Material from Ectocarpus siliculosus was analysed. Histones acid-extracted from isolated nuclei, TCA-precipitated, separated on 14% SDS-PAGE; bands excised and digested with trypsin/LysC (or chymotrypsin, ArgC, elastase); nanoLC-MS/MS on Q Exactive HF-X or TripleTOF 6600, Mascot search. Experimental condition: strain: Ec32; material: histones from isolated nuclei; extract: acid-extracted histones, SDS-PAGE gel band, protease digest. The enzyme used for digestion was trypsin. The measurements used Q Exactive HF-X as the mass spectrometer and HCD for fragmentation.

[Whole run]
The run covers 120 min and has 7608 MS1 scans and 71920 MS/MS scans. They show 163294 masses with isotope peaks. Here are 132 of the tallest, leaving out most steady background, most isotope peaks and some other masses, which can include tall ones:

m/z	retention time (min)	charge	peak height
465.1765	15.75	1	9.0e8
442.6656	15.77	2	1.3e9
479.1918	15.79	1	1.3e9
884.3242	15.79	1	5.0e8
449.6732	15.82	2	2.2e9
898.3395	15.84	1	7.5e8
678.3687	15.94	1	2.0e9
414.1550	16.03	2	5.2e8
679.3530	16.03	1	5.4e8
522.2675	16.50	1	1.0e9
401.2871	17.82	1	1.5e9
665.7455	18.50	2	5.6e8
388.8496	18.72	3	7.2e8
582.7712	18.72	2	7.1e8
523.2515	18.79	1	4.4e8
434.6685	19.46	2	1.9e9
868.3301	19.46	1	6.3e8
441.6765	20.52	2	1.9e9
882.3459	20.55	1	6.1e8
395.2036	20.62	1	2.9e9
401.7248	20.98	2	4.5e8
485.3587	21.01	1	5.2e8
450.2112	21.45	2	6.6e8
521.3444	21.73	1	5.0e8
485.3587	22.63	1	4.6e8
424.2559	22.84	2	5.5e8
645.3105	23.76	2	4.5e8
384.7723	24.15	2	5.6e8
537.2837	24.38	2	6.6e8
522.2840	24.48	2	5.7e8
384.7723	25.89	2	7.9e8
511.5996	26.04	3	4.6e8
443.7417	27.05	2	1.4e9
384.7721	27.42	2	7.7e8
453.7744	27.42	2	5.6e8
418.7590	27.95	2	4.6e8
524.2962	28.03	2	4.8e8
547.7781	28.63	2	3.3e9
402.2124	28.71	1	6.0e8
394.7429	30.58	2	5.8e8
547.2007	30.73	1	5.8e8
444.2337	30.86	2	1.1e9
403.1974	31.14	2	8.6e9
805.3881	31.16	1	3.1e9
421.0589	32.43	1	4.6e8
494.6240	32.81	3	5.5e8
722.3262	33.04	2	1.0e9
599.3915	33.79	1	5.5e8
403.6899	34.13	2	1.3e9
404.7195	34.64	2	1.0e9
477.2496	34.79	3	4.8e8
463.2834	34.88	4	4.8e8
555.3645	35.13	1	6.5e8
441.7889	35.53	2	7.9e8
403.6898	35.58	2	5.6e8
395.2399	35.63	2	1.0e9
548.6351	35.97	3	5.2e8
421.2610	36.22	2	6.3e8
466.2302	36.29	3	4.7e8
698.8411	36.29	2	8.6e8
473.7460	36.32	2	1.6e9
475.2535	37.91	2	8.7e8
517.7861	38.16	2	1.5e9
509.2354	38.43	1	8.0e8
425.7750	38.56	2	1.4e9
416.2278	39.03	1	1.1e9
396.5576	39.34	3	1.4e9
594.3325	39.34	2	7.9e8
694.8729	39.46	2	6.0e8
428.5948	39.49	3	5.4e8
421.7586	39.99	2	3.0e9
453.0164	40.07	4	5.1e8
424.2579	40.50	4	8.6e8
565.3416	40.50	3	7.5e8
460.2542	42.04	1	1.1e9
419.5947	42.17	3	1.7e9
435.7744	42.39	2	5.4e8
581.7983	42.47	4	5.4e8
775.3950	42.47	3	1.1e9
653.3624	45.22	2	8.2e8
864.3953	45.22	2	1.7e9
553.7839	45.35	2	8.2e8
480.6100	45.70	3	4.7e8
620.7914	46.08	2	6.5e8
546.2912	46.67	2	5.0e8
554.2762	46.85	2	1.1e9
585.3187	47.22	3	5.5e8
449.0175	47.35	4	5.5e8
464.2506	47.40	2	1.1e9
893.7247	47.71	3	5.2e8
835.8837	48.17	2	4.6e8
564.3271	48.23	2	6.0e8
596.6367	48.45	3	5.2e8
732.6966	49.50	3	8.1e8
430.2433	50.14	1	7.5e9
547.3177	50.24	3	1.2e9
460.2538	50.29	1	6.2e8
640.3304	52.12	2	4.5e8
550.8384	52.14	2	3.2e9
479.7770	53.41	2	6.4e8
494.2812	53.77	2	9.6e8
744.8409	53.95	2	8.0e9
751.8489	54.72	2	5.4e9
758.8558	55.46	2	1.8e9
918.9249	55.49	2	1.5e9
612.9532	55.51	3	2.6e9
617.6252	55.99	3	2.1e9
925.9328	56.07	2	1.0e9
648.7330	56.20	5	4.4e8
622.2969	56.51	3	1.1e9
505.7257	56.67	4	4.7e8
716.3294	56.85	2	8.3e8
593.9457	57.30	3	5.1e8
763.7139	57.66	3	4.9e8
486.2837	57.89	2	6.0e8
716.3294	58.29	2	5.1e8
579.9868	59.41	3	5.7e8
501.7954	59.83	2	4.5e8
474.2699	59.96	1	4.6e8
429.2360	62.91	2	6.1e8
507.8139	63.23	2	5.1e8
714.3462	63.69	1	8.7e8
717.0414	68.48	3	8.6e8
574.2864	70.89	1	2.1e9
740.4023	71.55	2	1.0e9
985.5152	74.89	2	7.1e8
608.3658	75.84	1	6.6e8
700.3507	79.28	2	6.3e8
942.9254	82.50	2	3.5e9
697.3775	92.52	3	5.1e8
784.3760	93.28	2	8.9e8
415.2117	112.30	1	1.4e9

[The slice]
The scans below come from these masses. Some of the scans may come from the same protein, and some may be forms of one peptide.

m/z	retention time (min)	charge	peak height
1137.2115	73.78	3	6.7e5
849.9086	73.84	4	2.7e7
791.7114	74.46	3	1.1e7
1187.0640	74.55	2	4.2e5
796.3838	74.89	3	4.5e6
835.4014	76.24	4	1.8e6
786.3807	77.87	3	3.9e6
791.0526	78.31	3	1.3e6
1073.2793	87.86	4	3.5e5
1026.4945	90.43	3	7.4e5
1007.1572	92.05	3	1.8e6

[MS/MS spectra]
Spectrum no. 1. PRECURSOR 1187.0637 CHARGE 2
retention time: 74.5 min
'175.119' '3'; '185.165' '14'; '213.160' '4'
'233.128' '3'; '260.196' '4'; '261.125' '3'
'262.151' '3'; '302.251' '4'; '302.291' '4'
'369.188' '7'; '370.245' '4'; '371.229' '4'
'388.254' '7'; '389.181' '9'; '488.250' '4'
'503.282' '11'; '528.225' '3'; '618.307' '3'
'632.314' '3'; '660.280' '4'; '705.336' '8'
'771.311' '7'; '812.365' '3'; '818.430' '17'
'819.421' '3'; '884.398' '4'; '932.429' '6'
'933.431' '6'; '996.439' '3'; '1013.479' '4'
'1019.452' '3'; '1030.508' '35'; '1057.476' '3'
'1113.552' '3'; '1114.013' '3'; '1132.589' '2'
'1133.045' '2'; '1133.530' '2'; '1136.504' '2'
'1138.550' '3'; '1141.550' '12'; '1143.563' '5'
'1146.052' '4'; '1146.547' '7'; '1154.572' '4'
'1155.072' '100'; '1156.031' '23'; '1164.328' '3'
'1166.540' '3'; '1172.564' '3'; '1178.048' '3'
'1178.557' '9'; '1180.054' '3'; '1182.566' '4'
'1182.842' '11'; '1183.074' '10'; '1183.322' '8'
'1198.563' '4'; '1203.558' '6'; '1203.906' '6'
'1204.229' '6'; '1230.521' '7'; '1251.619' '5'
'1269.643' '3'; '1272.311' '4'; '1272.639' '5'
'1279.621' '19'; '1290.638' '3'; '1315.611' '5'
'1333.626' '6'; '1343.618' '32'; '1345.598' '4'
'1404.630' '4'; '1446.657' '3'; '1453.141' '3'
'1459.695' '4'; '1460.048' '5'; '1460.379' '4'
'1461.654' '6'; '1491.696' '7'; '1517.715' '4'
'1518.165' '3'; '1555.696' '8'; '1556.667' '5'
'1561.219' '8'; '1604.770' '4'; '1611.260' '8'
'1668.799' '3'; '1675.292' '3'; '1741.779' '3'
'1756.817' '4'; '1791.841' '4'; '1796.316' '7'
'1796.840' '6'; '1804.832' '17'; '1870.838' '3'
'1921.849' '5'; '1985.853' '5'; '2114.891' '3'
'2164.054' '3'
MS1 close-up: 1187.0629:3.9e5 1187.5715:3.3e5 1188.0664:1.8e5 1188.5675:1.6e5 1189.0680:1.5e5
Fragment ions: {"y2": 260.196, "y3-H2O": 370.245, "y3-NH3": 371.229, "y3": 388.254, "y4": 503.282, "PDLSD internal": 528.225, "y5": 618.307, "b5": 632.314, "y6": 705.336, "y7": 818.430, "b8": 996.439, "y9-NH3": 1013.479, "y9": 1030.508, "b18^2": 1057.476, "y19^2": 1113.552, "b19^2": 1114.013, "b10-CH4SO": 1166.540, "p-H2O^2": 1178.048, "p-NH3^2": 1178.557, "b10": 1230.521, "y11-H2O": 1272.639, "b11-CH4SO": 1279.621, "y11": 1290.638, "b11": 1343.618, "b13-CH4SO": 1491.696, "b13": 1555.696, "b14": 1668.799, "y15": 1741.779, "b16": 1870.838, "b17": 1985.853}
Best hit: M(+15.99)RVTQGC(+57.02)FSFLPDLSDDQIK [near certain]
Source protein: Ribulose bisphosphate carboxylase small subunit (rbcS, P24395)

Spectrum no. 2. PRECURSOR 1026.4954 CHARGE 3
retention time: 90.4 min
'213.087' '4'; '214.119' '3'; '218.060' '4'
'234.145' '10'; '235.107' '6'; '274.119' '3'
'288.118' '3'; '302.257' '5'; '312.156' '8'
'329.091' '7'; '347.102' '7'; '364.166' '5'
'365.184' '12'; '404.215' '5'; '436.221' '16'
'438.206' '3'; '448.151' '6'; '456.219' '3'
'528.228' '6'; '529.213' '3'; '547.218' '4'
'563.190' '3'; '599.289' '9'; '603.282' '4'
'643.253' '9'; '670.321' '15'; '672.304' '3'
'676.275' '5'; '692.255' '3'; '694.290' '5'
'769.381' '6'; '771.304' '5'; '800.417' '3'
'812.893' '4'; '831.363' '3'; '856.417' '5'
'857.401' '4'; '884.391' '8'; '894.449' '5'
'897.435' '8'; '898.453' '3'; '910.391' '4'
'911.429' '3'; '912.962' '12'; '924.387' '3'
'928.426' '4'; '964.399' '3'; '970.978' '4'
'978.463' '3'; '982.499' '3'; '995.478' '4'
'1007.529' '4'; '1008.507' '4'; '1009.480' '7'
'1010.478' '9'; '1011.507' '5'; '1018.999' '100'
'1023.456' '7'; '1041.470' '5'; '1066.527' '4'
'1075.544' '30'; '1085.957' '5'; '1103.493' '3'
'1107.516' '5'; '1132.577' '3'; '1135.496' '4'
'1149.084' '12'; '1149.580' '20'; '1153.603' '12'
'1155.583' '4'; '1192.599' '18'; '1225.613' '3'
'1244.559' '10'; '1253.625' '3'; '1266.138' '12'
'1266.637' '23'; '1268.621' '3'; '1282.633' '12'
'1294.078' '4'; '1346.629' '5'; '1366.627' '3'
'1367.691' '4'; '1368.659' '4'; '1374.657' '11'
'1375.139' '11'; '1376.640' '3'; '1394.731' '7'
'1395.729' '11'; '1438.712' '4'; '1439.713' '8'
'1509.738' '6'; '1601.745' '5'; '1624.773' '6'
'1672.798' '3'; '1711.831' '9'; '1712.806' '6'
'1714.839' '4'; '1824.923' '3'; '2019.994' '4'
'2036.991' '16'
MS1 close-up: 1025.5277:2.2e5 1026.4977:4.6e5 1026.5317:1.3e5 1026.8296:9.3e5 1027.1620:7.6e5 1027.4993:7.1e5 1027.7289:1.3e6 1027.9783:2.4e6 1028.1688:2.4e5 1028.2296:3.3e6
Fragment ions: {"PD internal": 213.087, "GC(+57.02) internal": 218.060, "y2": 234.145, "FS internal": 235.107, "TQ(+0.98)G internal": 288.118, "b3-H2O": 312.156, "Q(+0.98)GC(+57.02) internal": 347.102, "y3": 365.184, "y4": 436.221, "TQ(+0.98)GC(+57.02) internal": 448.151, "PDLSD internal": 528.228, "b5-H2O": 529.213, "b5": 547.218, "y5": 599.289, "PDLSDD internal": 643.253, "y6": 670.321, "b6-H2O": 676.275, "b6": 694.290, "y7": 769.381, "y14^2": 812.893, "y15^2": 856.417, "y8": 897.435, "b8-H2O": 910.391, "y16^2": 912.962, "y18-NH3^2": 1010.478, "y18^2": 1018.999, "b9-H2O": 1023.456, "b9": 1041.470, "y19-H2O^2": 1066.527, "y19^2": 1075.544, "y20^2": 1149.084, "y20^2 iso1": 1149.580, "y10": 1153.603, "y21^2": 1192.599, "y22^2": 1266.138, "y22^2 iso1": 1266.637, "b12": 1366.627, "y24^2": 1374.657, "y12": 1394.731, "y12 iso1": 1395.729, "y14": 1624.773, "y15": 1711.831, "y16": 1824.923, "y18-NH3": 2019.994, "y18": 2036.991}
Best hit: VTQ(+0.98)GC(+57.02)FSFLPDLSDDQIKQQVAYAMSK [very likely]
Source protein: a variant or close relative of Ribulose bisphosphate carboxylase small subunit (rbcS, P24395)

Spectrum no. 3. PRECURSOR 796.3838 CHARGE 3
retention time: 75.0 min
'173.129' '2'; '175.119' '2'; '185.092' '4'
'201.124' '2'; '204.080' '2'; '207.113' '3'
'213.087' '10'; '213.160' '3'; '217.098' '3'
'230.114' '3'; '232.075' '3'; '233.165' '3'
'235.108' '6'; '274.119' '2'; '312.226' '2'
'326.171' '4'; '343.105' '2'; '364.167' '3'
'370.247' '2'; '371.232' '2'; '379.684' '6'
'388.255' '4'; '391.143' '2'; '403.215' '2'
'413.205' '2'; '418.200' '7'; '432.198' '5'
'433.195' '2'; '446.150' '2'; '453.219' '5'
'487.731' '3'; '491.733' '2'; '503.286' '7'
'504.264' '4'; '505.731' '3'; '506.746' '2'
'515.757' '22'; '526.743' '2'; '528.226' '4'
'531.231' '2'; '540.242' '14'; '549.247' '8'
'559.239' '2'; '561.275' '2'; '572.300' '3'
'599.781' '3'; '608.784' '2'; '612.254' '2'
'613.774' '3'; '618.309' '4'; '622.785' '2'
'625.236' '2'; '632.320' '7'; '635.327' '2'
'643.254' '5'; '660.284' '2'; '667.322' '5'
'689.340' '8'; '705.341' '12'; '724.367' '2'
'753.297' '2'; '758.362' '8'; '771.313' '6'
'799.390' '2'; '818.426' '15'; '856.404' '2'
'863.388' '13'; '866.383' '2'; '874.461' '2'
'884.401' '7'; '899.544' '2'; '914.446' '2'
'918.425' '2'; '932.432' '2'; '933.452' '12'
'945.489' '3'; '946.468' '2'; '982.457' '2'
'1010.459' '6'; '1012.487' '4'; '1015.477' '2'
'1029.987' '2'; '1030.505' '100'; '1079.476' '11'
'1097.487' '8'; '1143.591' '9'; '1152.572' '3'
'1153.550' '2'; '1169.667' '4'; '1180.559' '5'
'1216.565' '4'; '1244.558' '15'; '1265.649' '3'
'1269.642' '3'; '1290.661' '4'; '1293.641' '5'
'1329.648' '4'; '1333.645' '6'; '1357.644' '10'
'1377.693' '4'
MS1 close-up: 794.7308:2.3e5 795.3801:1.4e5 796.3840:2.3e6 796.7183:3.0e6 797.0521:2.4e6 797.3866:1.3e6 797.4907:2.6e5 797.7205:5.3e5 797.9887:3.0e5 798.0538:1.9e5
Compared with scan 1, this peptide measures about 14.02 Da heavier. Shared peaks include that scan's y3, y4, y5, y6, y7, y9 and y11. Moved by the same mass: that scan's b8 to 1010.459, b10 to 1244.558, b11 to 1357.644.
Fragment ions: {"VT-CO internal": 173.129, "PD-CO internal": 185.092, "VT internal": 201.124, "FS-CO internal": 207.113, "PD internal": 213.087, "FS-H2O internal": 217.098, "TQ internal": 230.114, "FS internal": 235.108, "LPD internal": 326.171, "y3-H2O": 370.247, "y3-NH3": 371.232, "y3": 388.255, "PDLS internal": 413.205, "b7^2": 432.198, "SDDQ internal": 446.150, "y4": 503.286, "b8^2": 505.731, "y9-H2O^2": 506.746, "y9^2": 515.757, "b9-H2O^2": 540.242, "b9^2": 549.247, "y10^2": 572.300, "b10-H2O^2": 613.774, "y5": 618.309, "b10^2": 622.785, "PDLSDD internal": 643.254, "y6": 705.341, "b7-CH4SO": 799.390, "y7": 818.426, "b7": 863.388, "y8": 933.452, "a8": 982.457, "b8": 1010.459, "y9-H2O": 1012.487, "y9": 1030.505, "b9-H2O": 1079.476, "b9": 1097.487, "y10": 1143.591, "b10-CH4SO": 1180.559, "a10": 1216.565, "b10": 1244.558, "y11": 1290.661, "b11-CH4SO": 1293.641, "a11": 1329.648, "b11": 1357.644, "y12": 1377.693}
Best hit: M(+15.99)R(+14.02)VTQGC(+57.02)FSFLPDLSDDQIK [near certain]
Source protein: Ribulose bisphosphate carboxylase small subunit (rbcS, P24395)

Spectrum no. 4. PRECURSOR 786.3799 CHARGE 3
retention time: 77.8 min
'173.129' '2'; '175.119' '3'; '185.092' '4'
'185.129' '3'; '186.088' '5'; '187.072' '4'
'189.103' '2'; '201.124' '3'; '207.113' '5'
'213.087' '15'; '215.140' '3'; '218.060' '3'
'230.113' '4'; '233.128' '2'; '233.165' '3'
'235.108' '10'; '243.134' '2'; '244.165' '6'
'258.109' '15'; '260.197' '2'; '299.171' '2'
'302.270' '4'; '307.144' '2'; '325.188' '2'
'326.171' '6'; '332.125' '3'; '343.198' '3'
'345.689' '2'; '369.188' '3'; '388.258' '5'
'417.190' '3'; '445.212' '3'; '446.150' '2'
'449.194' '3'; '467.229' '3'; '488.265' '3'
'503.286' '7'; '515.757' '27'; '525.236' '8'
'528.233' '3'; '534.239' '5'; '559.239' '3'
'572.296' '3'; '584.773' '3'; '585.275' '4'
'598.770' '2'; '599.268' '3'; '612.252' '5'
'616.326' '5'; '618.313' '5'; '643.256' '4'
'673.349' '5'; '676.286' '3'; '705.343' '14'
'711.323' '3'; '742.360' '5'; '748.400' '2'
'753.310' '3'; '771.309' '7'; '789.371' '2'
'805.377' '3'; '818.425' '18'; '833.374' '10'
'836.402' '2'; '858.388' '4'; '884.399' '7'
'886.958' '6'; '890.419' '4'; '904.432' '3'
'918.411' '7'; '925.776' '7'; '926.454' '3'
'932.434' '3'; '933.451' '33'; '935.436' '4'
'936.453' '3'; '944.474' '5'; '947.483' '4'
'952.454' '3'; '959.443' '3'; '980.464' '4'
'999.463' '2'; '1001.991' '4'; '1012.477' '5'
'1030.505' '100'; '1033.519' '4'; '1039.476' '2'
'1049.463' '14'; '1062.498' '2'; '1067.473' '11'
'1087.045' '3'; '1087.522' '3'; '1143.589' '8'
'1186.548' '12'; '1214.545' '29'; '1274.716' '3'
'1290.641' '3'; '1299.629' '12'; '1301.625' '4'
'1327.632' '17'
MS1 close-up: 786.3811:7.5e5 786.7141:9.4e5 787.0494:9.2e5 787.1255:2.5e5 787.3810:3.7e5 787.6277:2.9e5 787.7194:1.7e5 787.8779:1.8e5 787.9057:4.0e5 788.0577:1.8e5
Relative to scan 1, the neutral mass is about 15.99 Da lighter. Recurring here: that scan's y2, y3, y4, y5, y6, y7, y9 and y11. Moved by the same mass, divided by the ion's charge: scan 1's b5 to 616.326, b10 to 1214.545, b11 to 1327.632, b18^2 to 1049.463.
Fragment ions: {"VT-CO internal": 173.129, "PD-CO internal": 185.092, "QG internal": 186.088, "VT internal": 201.124, "FS-CO internal": 207.113, "PD internal": 213.087, "GC(+57.02) internal": 218.060, "TQ internal": 230.113, "FS internal": 235.108, "y2": 260.197, "LPD internal": 326.171, "y3": 388.258, "b7^2": 417.190, "SDDQ internal": 446.150, "y8^2": 467.229, "b4": 488.265, "y4": 503.286, "y9^2": 515.757, "b9-H2O^2": 525.236, "PDLSD internal": 528.233, "b9^2": 534.239, "y10^2": 572.296, "b10-H2O^2": 598.770, "b10-NH3^2": 599.268, "b5": 616.326, "y5": 618.313, "PDLSDD internal": 643.256, "b6": 673.349, "y6": 705.343, "a7": 805.377, "y7": 818.425, "b7": 833.374, "y8": 933.451, "y16^2": 935.436, "y9": 1030.505, "a9": 1039.476, "b18^2": 1049.463, "b9": 1067.473, "y10": 1143.589, "a10": 1186.548, "b10": 1214.545, "y11": 1290.641, "a11": 1299.629, "b11": 1327.632}
Best hit: MRVTQGC(+57.02)FSFLPDLSDDQIK [near certain]
Source protein: Ribulose bisphosphate carboxylase small subunit (rbcS, P24395)

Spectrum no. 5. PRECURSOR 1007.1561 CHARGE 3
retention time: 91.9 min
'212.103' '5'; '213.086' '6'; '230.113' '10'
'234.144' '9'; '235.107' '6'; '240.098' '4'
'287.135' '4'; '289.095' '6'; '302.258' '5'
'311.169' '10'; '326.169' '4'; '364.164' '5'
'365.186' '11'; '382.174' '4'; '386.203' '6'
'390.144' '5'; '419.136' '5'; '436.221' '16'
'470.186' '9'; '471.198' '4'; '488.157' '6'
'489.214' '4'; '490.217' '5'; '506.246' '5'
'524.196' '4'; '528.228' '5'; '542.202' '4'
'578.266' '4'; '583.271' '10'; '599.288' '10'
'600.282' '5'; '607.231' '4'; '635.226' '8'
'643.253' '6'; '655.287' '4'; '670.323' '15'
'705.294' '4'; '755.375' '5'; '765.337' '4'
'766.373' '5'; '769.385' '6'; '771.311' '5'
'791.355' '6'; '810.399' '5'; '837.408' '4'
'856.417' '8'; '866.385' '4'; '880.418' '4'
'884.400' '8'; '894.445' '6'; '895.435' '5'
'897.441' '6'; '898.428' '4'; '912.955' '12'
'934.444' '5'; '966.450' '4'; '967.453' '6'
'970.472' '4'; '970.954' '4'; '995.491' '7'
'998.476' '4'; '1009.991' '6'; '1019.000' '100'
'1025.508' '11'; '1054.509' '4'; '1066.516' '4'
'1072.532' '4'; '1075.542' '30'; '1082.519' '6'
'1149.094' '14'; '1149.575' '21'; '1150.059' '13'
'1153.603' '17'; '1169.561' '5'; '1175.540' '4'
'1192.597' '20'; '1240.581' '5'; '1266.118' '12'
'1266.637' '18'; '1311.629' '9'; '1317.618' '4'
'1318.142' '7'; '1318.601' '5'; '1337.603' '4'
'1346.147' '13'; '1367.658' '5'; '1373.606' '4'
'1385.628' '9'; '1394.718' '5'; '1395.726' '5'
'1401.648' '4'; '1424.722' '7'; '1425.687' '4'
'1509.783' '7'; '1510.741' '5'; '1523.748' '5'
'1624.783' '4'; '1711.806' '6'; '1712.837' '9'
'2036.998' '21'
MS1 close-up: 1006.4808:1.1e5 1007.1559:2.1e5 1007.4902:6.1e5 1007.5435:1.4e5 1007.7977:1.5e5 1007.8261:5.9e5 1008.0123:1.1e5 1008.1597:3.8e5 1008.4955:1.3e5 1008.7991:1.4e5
Compared with scan 2, the neutral mass is about 58.02 Da lighter. The peaks in common include that scan's y15^2, y16^2, y18, y18^2, y19^2, y20^2, y21^2 and y22^2.
Fragment ions: {"TQ-H2O internal": 212.103, "PD internal": 213.086, "TQ internal": 230.113, "y2": 234.144, "FS internal": 235.107, "TQG internal": 287.135, "QGC internal": 289.095, "b3-H2O": 311.169, "LPD internal": 326.169, "FSF-H2O internal": 364.164, "y3": 365.186, "FSF internal": 382.174, "b4": 386.203, "TQGC internal": 390.144, "y4": 436.221, "b5-H2O": 471.198, "b5": 489.214, "PDLSD internal": 528.228, "y5": 599.288, "PDLSDD internal": 643.253, "y6": 670.323, "b7-H2O": 705.294, "y7": 769.385, "y15^2": 856.417, "y8-NH3": 880.418, "y8": 897.441, "y16^2": 912.955, "b9-NH3": 966.450, "y17^2": 970.472, "y18-H2O^2": 1009.991, "y18^2": 1019.000, "y9": 1025.508, "y19^2": 1075.542, "y20^2": 1149.094, "y10": 1153.603, "y21^2": 1192.597, "y22^2": 1266.118, "y23^2": 1317.618, "y24^2": 1346.147, "y12": 1394.718, "y12 iso1": 1395.726, "y25-NH3^2": 1401.648, "y13": 1509.783, "y14": 1624.783, "y15": 1711.806, "y18": 2036.998}
Best hit: VTQGCFSFLPDLSDDQIKQQVAYAMSK [near certain]
Source protein: a variant or close relative of Ribulose bisphosphate carboxylase small subunit (rbcS, P24395)

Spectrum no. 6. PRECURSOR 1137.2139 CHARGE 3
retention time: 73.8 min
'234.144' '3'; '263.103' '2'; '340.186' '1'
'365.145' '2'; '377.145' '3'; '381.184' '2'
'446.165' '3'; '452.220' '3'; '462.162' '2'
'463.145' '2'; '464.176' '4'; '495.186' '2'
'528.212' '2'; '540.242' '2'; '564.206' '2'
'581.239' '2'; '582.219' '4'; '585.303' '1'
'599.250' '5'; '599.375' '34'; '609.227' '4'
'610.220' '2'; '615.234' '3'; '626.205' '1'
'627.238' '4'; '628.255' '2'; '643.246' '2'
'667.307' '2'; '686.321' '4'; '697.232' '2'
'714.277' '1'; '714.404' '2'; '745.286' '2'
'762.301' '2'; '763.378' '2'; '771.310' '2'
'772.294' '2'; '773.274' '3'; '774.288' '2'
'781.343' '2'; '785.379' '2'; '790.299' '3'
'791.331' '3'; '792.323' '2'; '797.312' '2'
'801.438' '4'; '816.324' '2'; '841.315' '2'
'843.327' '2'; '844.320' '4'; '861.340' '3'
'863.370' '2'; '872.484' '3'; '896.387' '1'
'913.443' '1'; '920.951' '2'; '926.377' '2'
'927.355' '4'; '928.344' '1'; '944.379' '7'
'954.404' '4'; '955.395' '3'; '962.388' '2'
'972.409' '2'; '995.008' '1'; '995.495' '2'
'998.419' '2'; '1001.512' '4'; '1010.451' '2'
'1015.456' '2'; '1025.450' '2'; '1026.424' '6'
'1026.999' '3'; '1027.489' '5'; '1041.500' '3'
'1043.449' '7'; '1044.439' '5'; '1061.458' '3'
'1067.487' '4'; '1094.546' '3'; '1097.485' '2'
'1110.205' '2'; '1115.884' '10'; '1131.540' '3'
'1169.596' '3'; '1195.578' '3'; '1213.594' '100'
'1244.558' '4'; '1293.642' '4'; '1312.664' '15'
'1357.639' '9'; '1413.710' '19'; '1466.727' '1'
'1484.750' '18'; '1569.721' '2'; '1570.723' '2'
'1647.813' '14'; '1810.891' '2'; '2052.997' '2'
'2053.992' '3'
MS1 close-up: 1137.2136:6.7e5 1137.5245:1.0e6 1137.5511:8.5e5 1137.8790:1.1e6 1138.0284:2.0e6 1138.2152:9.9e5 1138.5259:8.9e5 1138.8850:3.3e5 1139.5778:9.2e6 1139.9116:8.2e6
Fragment ions: {"y2": 234.144, "b9-H2O^2": 540.242, "y10^2": 585.303, "y6": 686.321, "y13^2": 763.378, "y7": 785.379, "y8": 913.443, "y16^2": 920.951, "b8": 1010.451, "y18^2": 1026.999, "y9": 1041.500, "b9": 1097.485, "p-CH4SO^3": 1115.884, "p-NH3^3": 1131.540, "y10": 1169.596, "b10": 1244.558, "b11-CH4SO": 1293.642, "b11": 1357.639, "b13": 1569.721, "b13 iso1": 1570.723, "y18": 2052.997, "y18 iso1": 2053.992}
Best hit: M(+15.99)RVTQGC(+71.04)FSFLPDLSDDQIKQQVSYAMSK [long shot]
Source protein: Ribulose bisphosphate carboxylase small subunit (rbcS, P24395), if the peptide is right

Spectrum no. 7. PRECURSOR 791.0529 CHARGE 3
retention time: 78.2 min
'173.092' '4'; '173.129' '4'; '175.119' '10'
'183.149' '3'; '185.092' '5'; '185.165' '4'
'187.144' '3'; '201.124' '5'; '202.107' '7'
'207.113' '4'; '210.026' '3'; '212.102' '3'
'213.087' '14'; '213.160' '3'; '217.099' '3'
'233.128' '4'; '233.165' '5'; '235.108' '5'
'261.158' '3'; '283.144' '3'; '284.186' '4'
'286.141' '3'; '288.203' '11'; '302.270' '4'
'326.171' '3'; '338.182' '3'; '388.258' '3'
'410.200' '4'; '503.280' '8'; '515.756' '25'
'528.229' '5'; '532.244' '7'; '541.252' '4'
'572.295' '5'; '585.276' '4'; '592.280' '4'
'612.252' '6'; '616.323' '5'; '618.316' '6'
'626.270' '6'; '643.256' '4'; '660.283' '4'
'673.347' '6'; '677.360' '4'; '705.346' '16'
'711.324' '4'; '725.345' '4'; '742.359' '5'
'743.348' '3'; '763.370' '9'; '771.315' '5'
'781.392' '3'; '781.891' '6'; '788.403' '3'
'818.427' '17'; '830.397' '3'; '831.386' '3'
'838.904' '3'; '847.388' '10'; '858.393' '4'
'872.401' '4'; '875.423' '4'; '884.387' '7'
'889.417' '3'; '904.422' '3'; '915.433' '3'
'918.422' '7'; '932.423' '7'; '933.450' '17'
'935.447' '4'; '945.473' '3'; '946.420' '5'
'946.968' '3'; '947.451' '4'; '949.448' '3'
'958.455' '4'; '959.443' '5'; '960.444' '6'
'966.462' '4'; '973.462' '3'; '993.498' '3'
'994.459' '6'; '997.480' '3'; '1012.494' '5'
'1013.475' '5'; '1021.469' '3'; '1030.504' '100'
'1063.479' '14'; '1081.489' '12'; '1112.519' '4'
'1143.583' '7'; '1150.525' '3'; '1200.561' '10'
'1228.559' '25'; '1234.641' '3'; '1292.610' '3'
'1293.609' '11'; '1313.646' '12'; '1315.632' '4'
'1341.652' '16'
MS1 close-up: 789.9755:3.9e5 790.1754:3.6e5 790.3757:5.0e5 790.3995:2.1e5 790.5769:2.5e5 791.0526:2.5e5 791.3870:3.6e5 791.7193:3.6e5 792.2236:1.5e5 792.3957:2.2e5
Against scan 4, the neutral mass is about 14.02 Da heavier. The peaks in common include scan 4's y6, y7, y8, y9, y9^2, y10, y10^2 and y16^2. Moved by the same mass, divided by the ion's charge: that scan's b7 to 847.388, b9 to 1081.489, b9^2 to 541.252, b10 to 1228.559, b11 to 1341.652.
Fragment ions: {"PD-CO internal": 185.092, "b3^2": 201.124, "FS-CO internal": 207.113, "PD internal": 213.087, "FS-H2O internal": 217.099, "FL-CO internal": 233.165, "FS internal": 235.108, "FL internal": 261.158, "LPD internal": 326.171, "y3": 388.258, "y4": 503.280, "y9^2": 515.756, "PDLSD internal": 528.229, "b9-H2O^2": 532.244, "b9^2": 541.252, "y10^2": 572.295, "y5": 618.316, "PDLSDD internal": 643.256, "y6": 705.346, "y7": 818.427, "b7": 847.388, "y8-H2O": 915.433, "y8": 933.450, "y16^2": 935.447, "a8": 966.462, "b8": 994.459, "y9-H2O": 1012.494, "y9-NH3": 1013.475, "y9": 1030.504, "b9-H2O": 1063.479, "b9": 1081.489, "y10": 1143.583, "a10": 1200.561, "b10": 1228.559, "a11": 1313.646, "b11": 1341.652}
Best hit: MR(+14.02)VTQGC(+57.02)FSFLPDLSDDQIK [near certain]
Source protein: Ribulose bisphosphate carboxylase small subunit (rbcS, P24395)

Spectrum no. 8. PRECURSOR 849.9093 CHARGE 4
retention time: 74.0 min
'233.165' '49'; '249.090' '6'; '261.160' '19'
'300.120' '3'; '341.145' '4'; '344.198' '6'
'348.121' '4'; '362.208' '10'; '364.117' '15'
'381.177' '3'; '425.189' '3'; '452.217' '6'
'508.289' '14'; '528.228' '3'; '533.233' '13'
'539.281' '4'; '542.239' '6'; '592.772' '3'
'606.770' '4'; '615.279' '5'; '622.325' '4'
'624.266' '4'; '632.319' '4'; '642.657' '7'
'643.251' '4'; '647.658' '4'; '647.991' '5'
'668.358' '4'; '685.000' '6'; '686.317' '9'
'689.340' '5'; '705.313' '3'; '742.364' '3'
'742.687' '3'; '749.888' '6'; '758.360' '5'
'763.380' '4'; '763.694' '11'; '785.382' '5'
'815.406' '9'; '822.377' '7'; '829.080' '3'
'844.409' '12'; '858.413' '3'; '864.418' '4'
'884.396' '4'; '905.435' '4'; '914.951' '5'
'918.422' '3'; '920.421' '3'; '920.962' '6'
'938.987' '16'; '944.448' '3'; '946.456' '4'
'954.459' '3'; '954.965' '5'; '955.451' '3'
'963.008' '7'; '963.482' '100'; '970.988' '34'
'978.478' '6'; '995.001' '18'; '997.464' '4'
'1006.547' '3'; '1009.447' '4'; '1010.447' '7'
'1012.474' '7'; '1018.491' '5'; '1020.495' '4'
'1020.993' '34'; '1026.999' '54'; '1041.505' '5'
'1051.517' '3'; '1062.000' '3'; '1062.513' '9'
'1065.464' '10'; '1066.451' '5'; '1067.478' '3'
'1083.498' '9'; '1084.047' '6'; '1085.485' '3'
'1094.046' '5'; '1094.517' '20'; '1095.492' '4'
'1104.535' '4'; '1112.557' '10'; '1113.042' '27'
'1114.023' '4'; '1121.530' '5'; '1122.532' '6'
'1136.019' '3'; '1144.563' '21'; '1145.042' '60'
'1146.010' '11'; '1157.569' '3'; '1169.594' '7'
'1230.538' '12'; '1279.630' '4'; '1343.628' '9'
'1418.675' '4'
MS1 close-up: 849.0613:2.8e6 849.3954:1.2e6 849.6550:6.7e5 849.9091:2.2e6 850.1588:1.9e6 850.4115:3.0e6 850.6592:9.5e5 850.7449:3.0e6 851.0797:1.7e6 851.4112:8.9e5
Fragment ions: {"b7^2": 425.189, "b9-H2O^2": 533.233, "b9^2": 542.239, "b10-H2O^2": 606.770, "b5": 632.319, "y18^3": 685.000, "y6": 686.317, "b6": 689.340, "y7": 785.382, "y15^2": 864.418, "y16^2": 920.962, "y17^2": 978.478, "y18-NH3^2": 1018.491, "y18^2": 1026.999, "y9": 1041.505, "b9-H2O": 1065.464, "b9-NH3": 1066.451, "y10": 1169.594, "b10": 1230.538, "b11-CH4SO": 1279.630, "b11": 1343.628}
Best hit: M(+15.99)RVTQGC(+57.02)FSFLPDLSDDQIKQQVSYAMSK isolated at M+1 [near certain]
Source protein: Ribulose bisphosphate carboxylase small subunit (rbcS, P24395)

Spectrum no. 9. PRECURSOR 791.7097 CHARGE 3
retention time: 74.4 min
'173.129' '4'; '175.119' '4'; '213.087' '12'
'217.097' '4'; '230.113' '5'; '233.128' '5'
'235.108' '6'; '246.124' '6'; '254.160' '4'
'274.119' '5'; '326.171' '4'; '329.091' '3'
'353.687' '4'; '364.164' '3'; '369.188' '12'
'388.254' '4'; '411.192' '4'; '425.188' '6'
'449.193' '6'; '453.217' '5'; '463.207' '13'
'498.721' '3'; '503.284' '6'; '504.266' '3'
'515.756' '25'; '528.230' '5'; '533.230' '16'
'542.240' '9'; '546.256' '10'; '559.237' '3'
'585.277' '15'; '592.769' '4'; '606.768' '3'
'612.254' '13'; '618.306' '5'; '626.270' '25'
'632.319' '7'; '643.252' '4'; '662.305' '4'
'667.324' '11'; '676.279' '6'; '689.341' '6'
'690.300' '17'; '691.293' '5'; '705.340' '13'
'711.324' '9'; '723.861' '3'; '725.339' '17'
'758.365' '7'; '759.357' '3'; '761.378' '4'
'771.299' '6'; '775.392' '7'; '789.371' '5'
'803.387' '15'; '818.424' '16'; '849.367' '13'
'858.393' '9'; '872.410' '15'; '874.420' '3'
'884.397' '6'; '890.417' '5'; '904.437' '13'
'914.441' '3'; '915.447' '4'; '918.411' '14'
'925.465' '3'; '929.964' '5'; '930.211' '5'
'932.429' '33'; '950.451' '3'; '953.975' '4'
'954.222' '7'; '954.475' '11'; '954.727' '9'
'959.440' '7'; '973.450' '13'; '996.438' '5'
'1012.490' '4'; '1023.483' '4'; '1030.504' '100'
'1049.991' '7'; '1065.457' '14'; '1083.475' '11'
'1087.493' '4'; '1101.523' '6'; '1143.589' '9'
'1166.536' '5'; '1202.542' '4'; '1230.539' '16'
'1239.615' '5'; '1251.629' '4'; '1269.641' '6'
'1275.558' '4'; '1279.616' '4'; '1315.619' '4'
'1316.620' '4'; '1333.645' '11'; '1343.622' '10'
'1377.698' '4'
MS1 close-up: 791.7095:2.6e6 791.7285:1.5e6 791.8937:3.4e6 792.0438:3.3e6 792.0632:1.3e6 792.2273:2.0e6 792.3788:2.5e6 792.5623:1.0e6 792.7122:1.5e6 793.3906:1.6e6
The same neutral mass as scan 1, in a different charge state and at about the same time. Shared peaks include that scan's b10, b11, y3, y4, y5, y6, y7 and y9.
Fragment ions: {"LPD internal": 326.171, "y3": 388.254, "b7^2": 425.188, "b8^2": 498.721, "y4": 503.284, "b4": 504.266, "y9^2": 515.756, "PDLSD internal": 528.230, "b9-H2O^2": 533.230, "b9^2": 542.240, "b10-H2O^2": 606.768, "y5": 618.306, "b5": 632.319, "PDLSDD internal": 643.252, "b6": 689.341, "y6": 705.340, "y7": 818.424, "b7": 849.367, "y8-H2O": 915.447, "b8": 996.438, "y9-H2O": 1012.490, "y9": 1030.504, "b9-H2O": 1065.457, "b9": 1083.475, "y10": 1143.589, "b10-CH4SO": 1166.536, "a10": 1202.542, "b10": 1230.539, "b11-CH4SO": 1279.616, "a11": 1315.619, "a11 iso1": 1316.620, "b11": 1343.622, "y12": 1377.698}
Best hit: M(+15.99)RVTQGC(+57.02)FSFLPDLSDDQIK [near certain]
Source protein: Ribulose bisphosphate carboxylase small subunit (rbcS, P24395)

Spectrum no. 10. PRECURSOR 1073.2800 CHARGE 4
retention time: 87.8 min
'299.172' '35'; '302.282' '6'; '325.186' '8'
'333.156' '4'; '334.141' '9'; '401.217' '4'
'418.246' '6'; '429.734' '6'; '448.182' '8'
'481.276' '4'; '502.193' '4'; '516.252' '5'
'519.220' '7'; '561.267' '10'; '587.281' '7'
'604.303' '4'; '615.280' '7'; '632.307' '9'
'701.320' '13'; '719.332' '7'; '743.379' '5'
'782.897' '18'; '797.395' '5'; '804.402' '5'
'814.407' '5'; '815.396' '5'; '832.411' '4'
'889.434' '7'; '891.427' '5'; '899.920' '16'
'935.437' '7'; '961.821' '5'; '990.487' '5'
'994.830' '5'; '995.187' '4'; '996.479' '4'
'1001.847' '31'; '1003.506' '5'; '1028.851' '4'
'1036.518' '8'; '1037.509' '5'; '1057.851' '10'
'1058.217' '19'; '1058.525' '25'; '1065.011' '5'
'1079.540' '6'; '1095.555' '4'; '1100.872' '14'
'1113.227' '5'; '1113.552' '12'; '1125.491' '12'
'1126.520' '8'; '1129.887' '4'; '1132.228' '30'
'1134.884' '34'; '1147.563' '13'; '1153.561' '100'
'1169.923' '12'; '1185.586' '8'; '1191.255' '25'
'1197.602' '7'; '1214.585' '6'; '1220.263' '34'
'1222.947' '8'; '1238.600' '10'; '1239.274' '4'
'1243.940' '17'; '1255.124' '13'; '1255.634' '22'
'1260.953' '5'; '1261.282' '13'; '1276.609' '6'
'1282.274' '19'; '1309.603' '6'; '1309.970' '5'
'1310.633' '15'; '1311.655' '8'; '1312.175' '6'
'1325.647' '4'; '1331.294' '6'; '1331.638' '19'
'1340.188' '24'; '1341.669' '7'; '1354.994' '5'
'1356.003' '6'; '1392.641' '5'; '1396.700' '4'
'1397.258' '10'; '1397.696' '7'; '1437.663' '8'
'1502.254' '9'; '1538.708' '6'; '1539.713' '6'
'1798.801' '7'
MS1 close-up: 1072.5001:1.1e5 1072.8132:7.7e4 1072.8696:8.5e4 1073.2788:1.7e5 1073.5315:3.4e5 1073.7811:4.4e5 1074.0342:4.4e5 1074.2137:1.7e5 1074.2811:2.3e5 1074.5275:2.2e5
Fragment ions: {"b3": 299.172, "NAF internal": 333.156, "AFD internal": 334.141, "y7^2": 429.734, "NAFD internal": 448.182, "b5": 561.267, "a6": 604.303, "b6-NH3": 615.280, "b6": 632.307, "b7-H2O": 701.320, "b7": 719.332, "y13^2": 782.897, "b8-H2O": 814.407, "b8-NH3": 815.396, "b8": 832.411, "b9": 889.434, "b10": 990.487, "y26^3": 1028.851, "y27^3": 1057.851, "y28^3": 1100.872, "y30^3": 1153.561, "y31^3": 1191.255, "y32^3": 1220.263, "y33^3": 1243.940, "y34^3": 1282.274, "y35^3": 1331.294, "y35^3 iso1": 1331.638, "y36^3": 1354.994}
Best hit: INAFDASIGTESCVM(+15.99)SFIVQRPITEPGFYLERNEVQGR [very likely]
Source protein: a variant or close relative of Ribulose bisphosphate carboxylase small subunit (rbcS, P24395)

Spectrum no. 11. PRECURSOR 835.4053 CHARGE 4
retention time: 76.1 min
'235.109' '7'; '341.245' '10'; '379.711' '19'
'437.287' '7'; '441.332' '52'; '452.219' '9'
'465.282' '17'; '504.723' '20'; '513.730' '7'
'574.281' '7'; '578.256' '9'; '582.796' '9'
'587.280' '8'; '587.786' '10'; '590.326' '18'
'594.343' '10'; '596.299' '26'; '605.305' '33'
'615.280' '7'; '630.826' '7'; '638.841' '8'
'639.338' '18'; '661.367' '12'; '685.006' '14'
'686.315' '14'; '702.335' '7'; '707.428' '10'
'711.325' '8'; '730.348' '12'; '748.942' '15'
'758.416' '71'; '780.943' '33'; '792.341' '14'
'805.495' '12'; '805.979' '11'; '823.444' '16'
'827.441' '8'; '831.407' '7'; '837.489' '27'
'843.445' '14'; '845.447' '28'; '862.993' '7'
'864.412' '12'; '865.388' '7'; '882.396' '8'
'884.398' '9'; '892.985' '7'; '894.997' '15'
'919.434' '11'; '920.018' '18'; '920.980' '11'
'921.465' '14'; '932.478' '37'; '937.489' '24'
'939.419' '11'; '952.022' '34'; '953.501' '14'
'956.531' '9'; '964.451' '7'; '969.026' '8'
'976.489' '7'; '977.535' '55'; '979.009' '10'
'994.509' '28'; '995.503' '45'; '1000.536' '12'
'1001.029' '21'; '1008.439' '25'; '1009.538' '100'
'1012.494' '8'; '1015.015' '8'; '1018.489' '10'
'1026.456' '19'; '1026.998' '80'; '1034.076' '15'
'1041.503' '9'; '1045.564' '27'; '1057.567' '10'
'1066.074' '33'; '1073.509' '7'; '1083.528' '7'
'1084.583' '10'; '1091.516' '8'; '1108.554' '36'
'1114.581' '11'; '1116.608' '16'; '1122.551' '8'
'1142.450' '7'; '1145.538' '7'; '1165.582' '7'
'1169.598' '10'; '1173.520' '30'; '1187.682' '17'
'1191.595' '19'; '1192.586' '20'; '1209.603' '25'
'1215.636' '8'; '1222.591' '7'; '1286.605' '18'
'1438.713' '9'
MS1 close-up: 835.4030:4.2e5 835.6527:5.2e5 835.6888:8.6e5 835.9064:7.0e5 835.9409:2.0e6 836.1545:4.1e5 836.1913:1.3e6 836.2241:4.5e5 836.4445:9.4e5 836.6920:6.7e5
Fragment ions: {"b9-H2O^2": 504.723, "b9^2": 513.730, "b10-H2O^2": 578.256, "b5-NH3": 615.280, "y18^3": 685.006, "y6": 686.315, "b7": 792.341, "y15^2": 864.412, "b8": 939.419, "b9-H2O": 1008.439, "y27^3": 1012.494, "y18-NH3^2": 1018.489, "b9": 1026.456, "y18^2": 1026.998, "y9": 1041.503, "y19^2": 1083.528, "y10": 1169.598, "b10": 1173.520, "y21-H2O^2": 1191.595, "b11": 1286.605}
Best hit: M(+15.99)RVTQGCFSFLPDLSDDQIKQQVSYAMSK [very likely]
Source protein: Ribulose bisphosphate carboxylase small subunit (rbcS, P24395)

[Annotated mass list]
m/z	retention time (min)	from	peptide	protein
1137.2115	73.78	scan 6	M(+15.99)RVTQGC(+71.04)FSFLPDLSDDQIKQQVSYAMSK (only a guess)	rbcS, if the peptide is right
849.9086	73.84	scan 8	M(+15.99)RVTQGC(+57.02)FSFLPDLSDDQIKQQVSYAMSK isolated at M+1	rbcS
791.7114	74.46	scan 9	M(+15.99)RVTQGC(+57.02)FSFLPDLSDDQIK	rbcS
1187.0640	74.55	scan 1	M(+15.99)RVTQGC(+57.02)FSFLPDLSDDQIK	rbcS
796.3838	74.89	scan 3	M(+15.99)R(+14.02)VTQGC(+57.02)FSFLPDLSDDQIK	rbcS
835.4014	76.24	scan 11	M(+15.99)RVTQGCFSFLPDLSDDQIKQQVSYAMSK	rbcS
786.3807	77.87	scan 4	MRVTQGC(+57.02)FSFLPDLSDDQIK	rbcS
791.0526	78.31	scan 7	MR(+14.02)VTQGC(+57.02)FSFLPDLSDDQIK	rbcS
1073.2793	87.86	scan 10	INAFDASIGTESCVM(+15.99)SFIVQRPITEPGFYLERNEVQGR	a variant or close relative of rbcS
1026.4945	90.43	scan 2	VTQ(+0.98)GC(+57.02)FSFLPDLSDDQIKQQVAYAMSK	a variant or close relative of rbcS
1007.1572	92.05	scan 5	VTQGCFSFLPDLSDDQIKQQVAYAMSK	a variant or close relative of rbcS

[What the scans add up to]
- Scans 1, 2, 3, 4, 5, 7, 8, 9, 10 and 11: 4 peptides of Ribulose bisphosphate carboxylase small subunit (rbcS, P24395) or of its close relatives. Scan 6 may belong here too.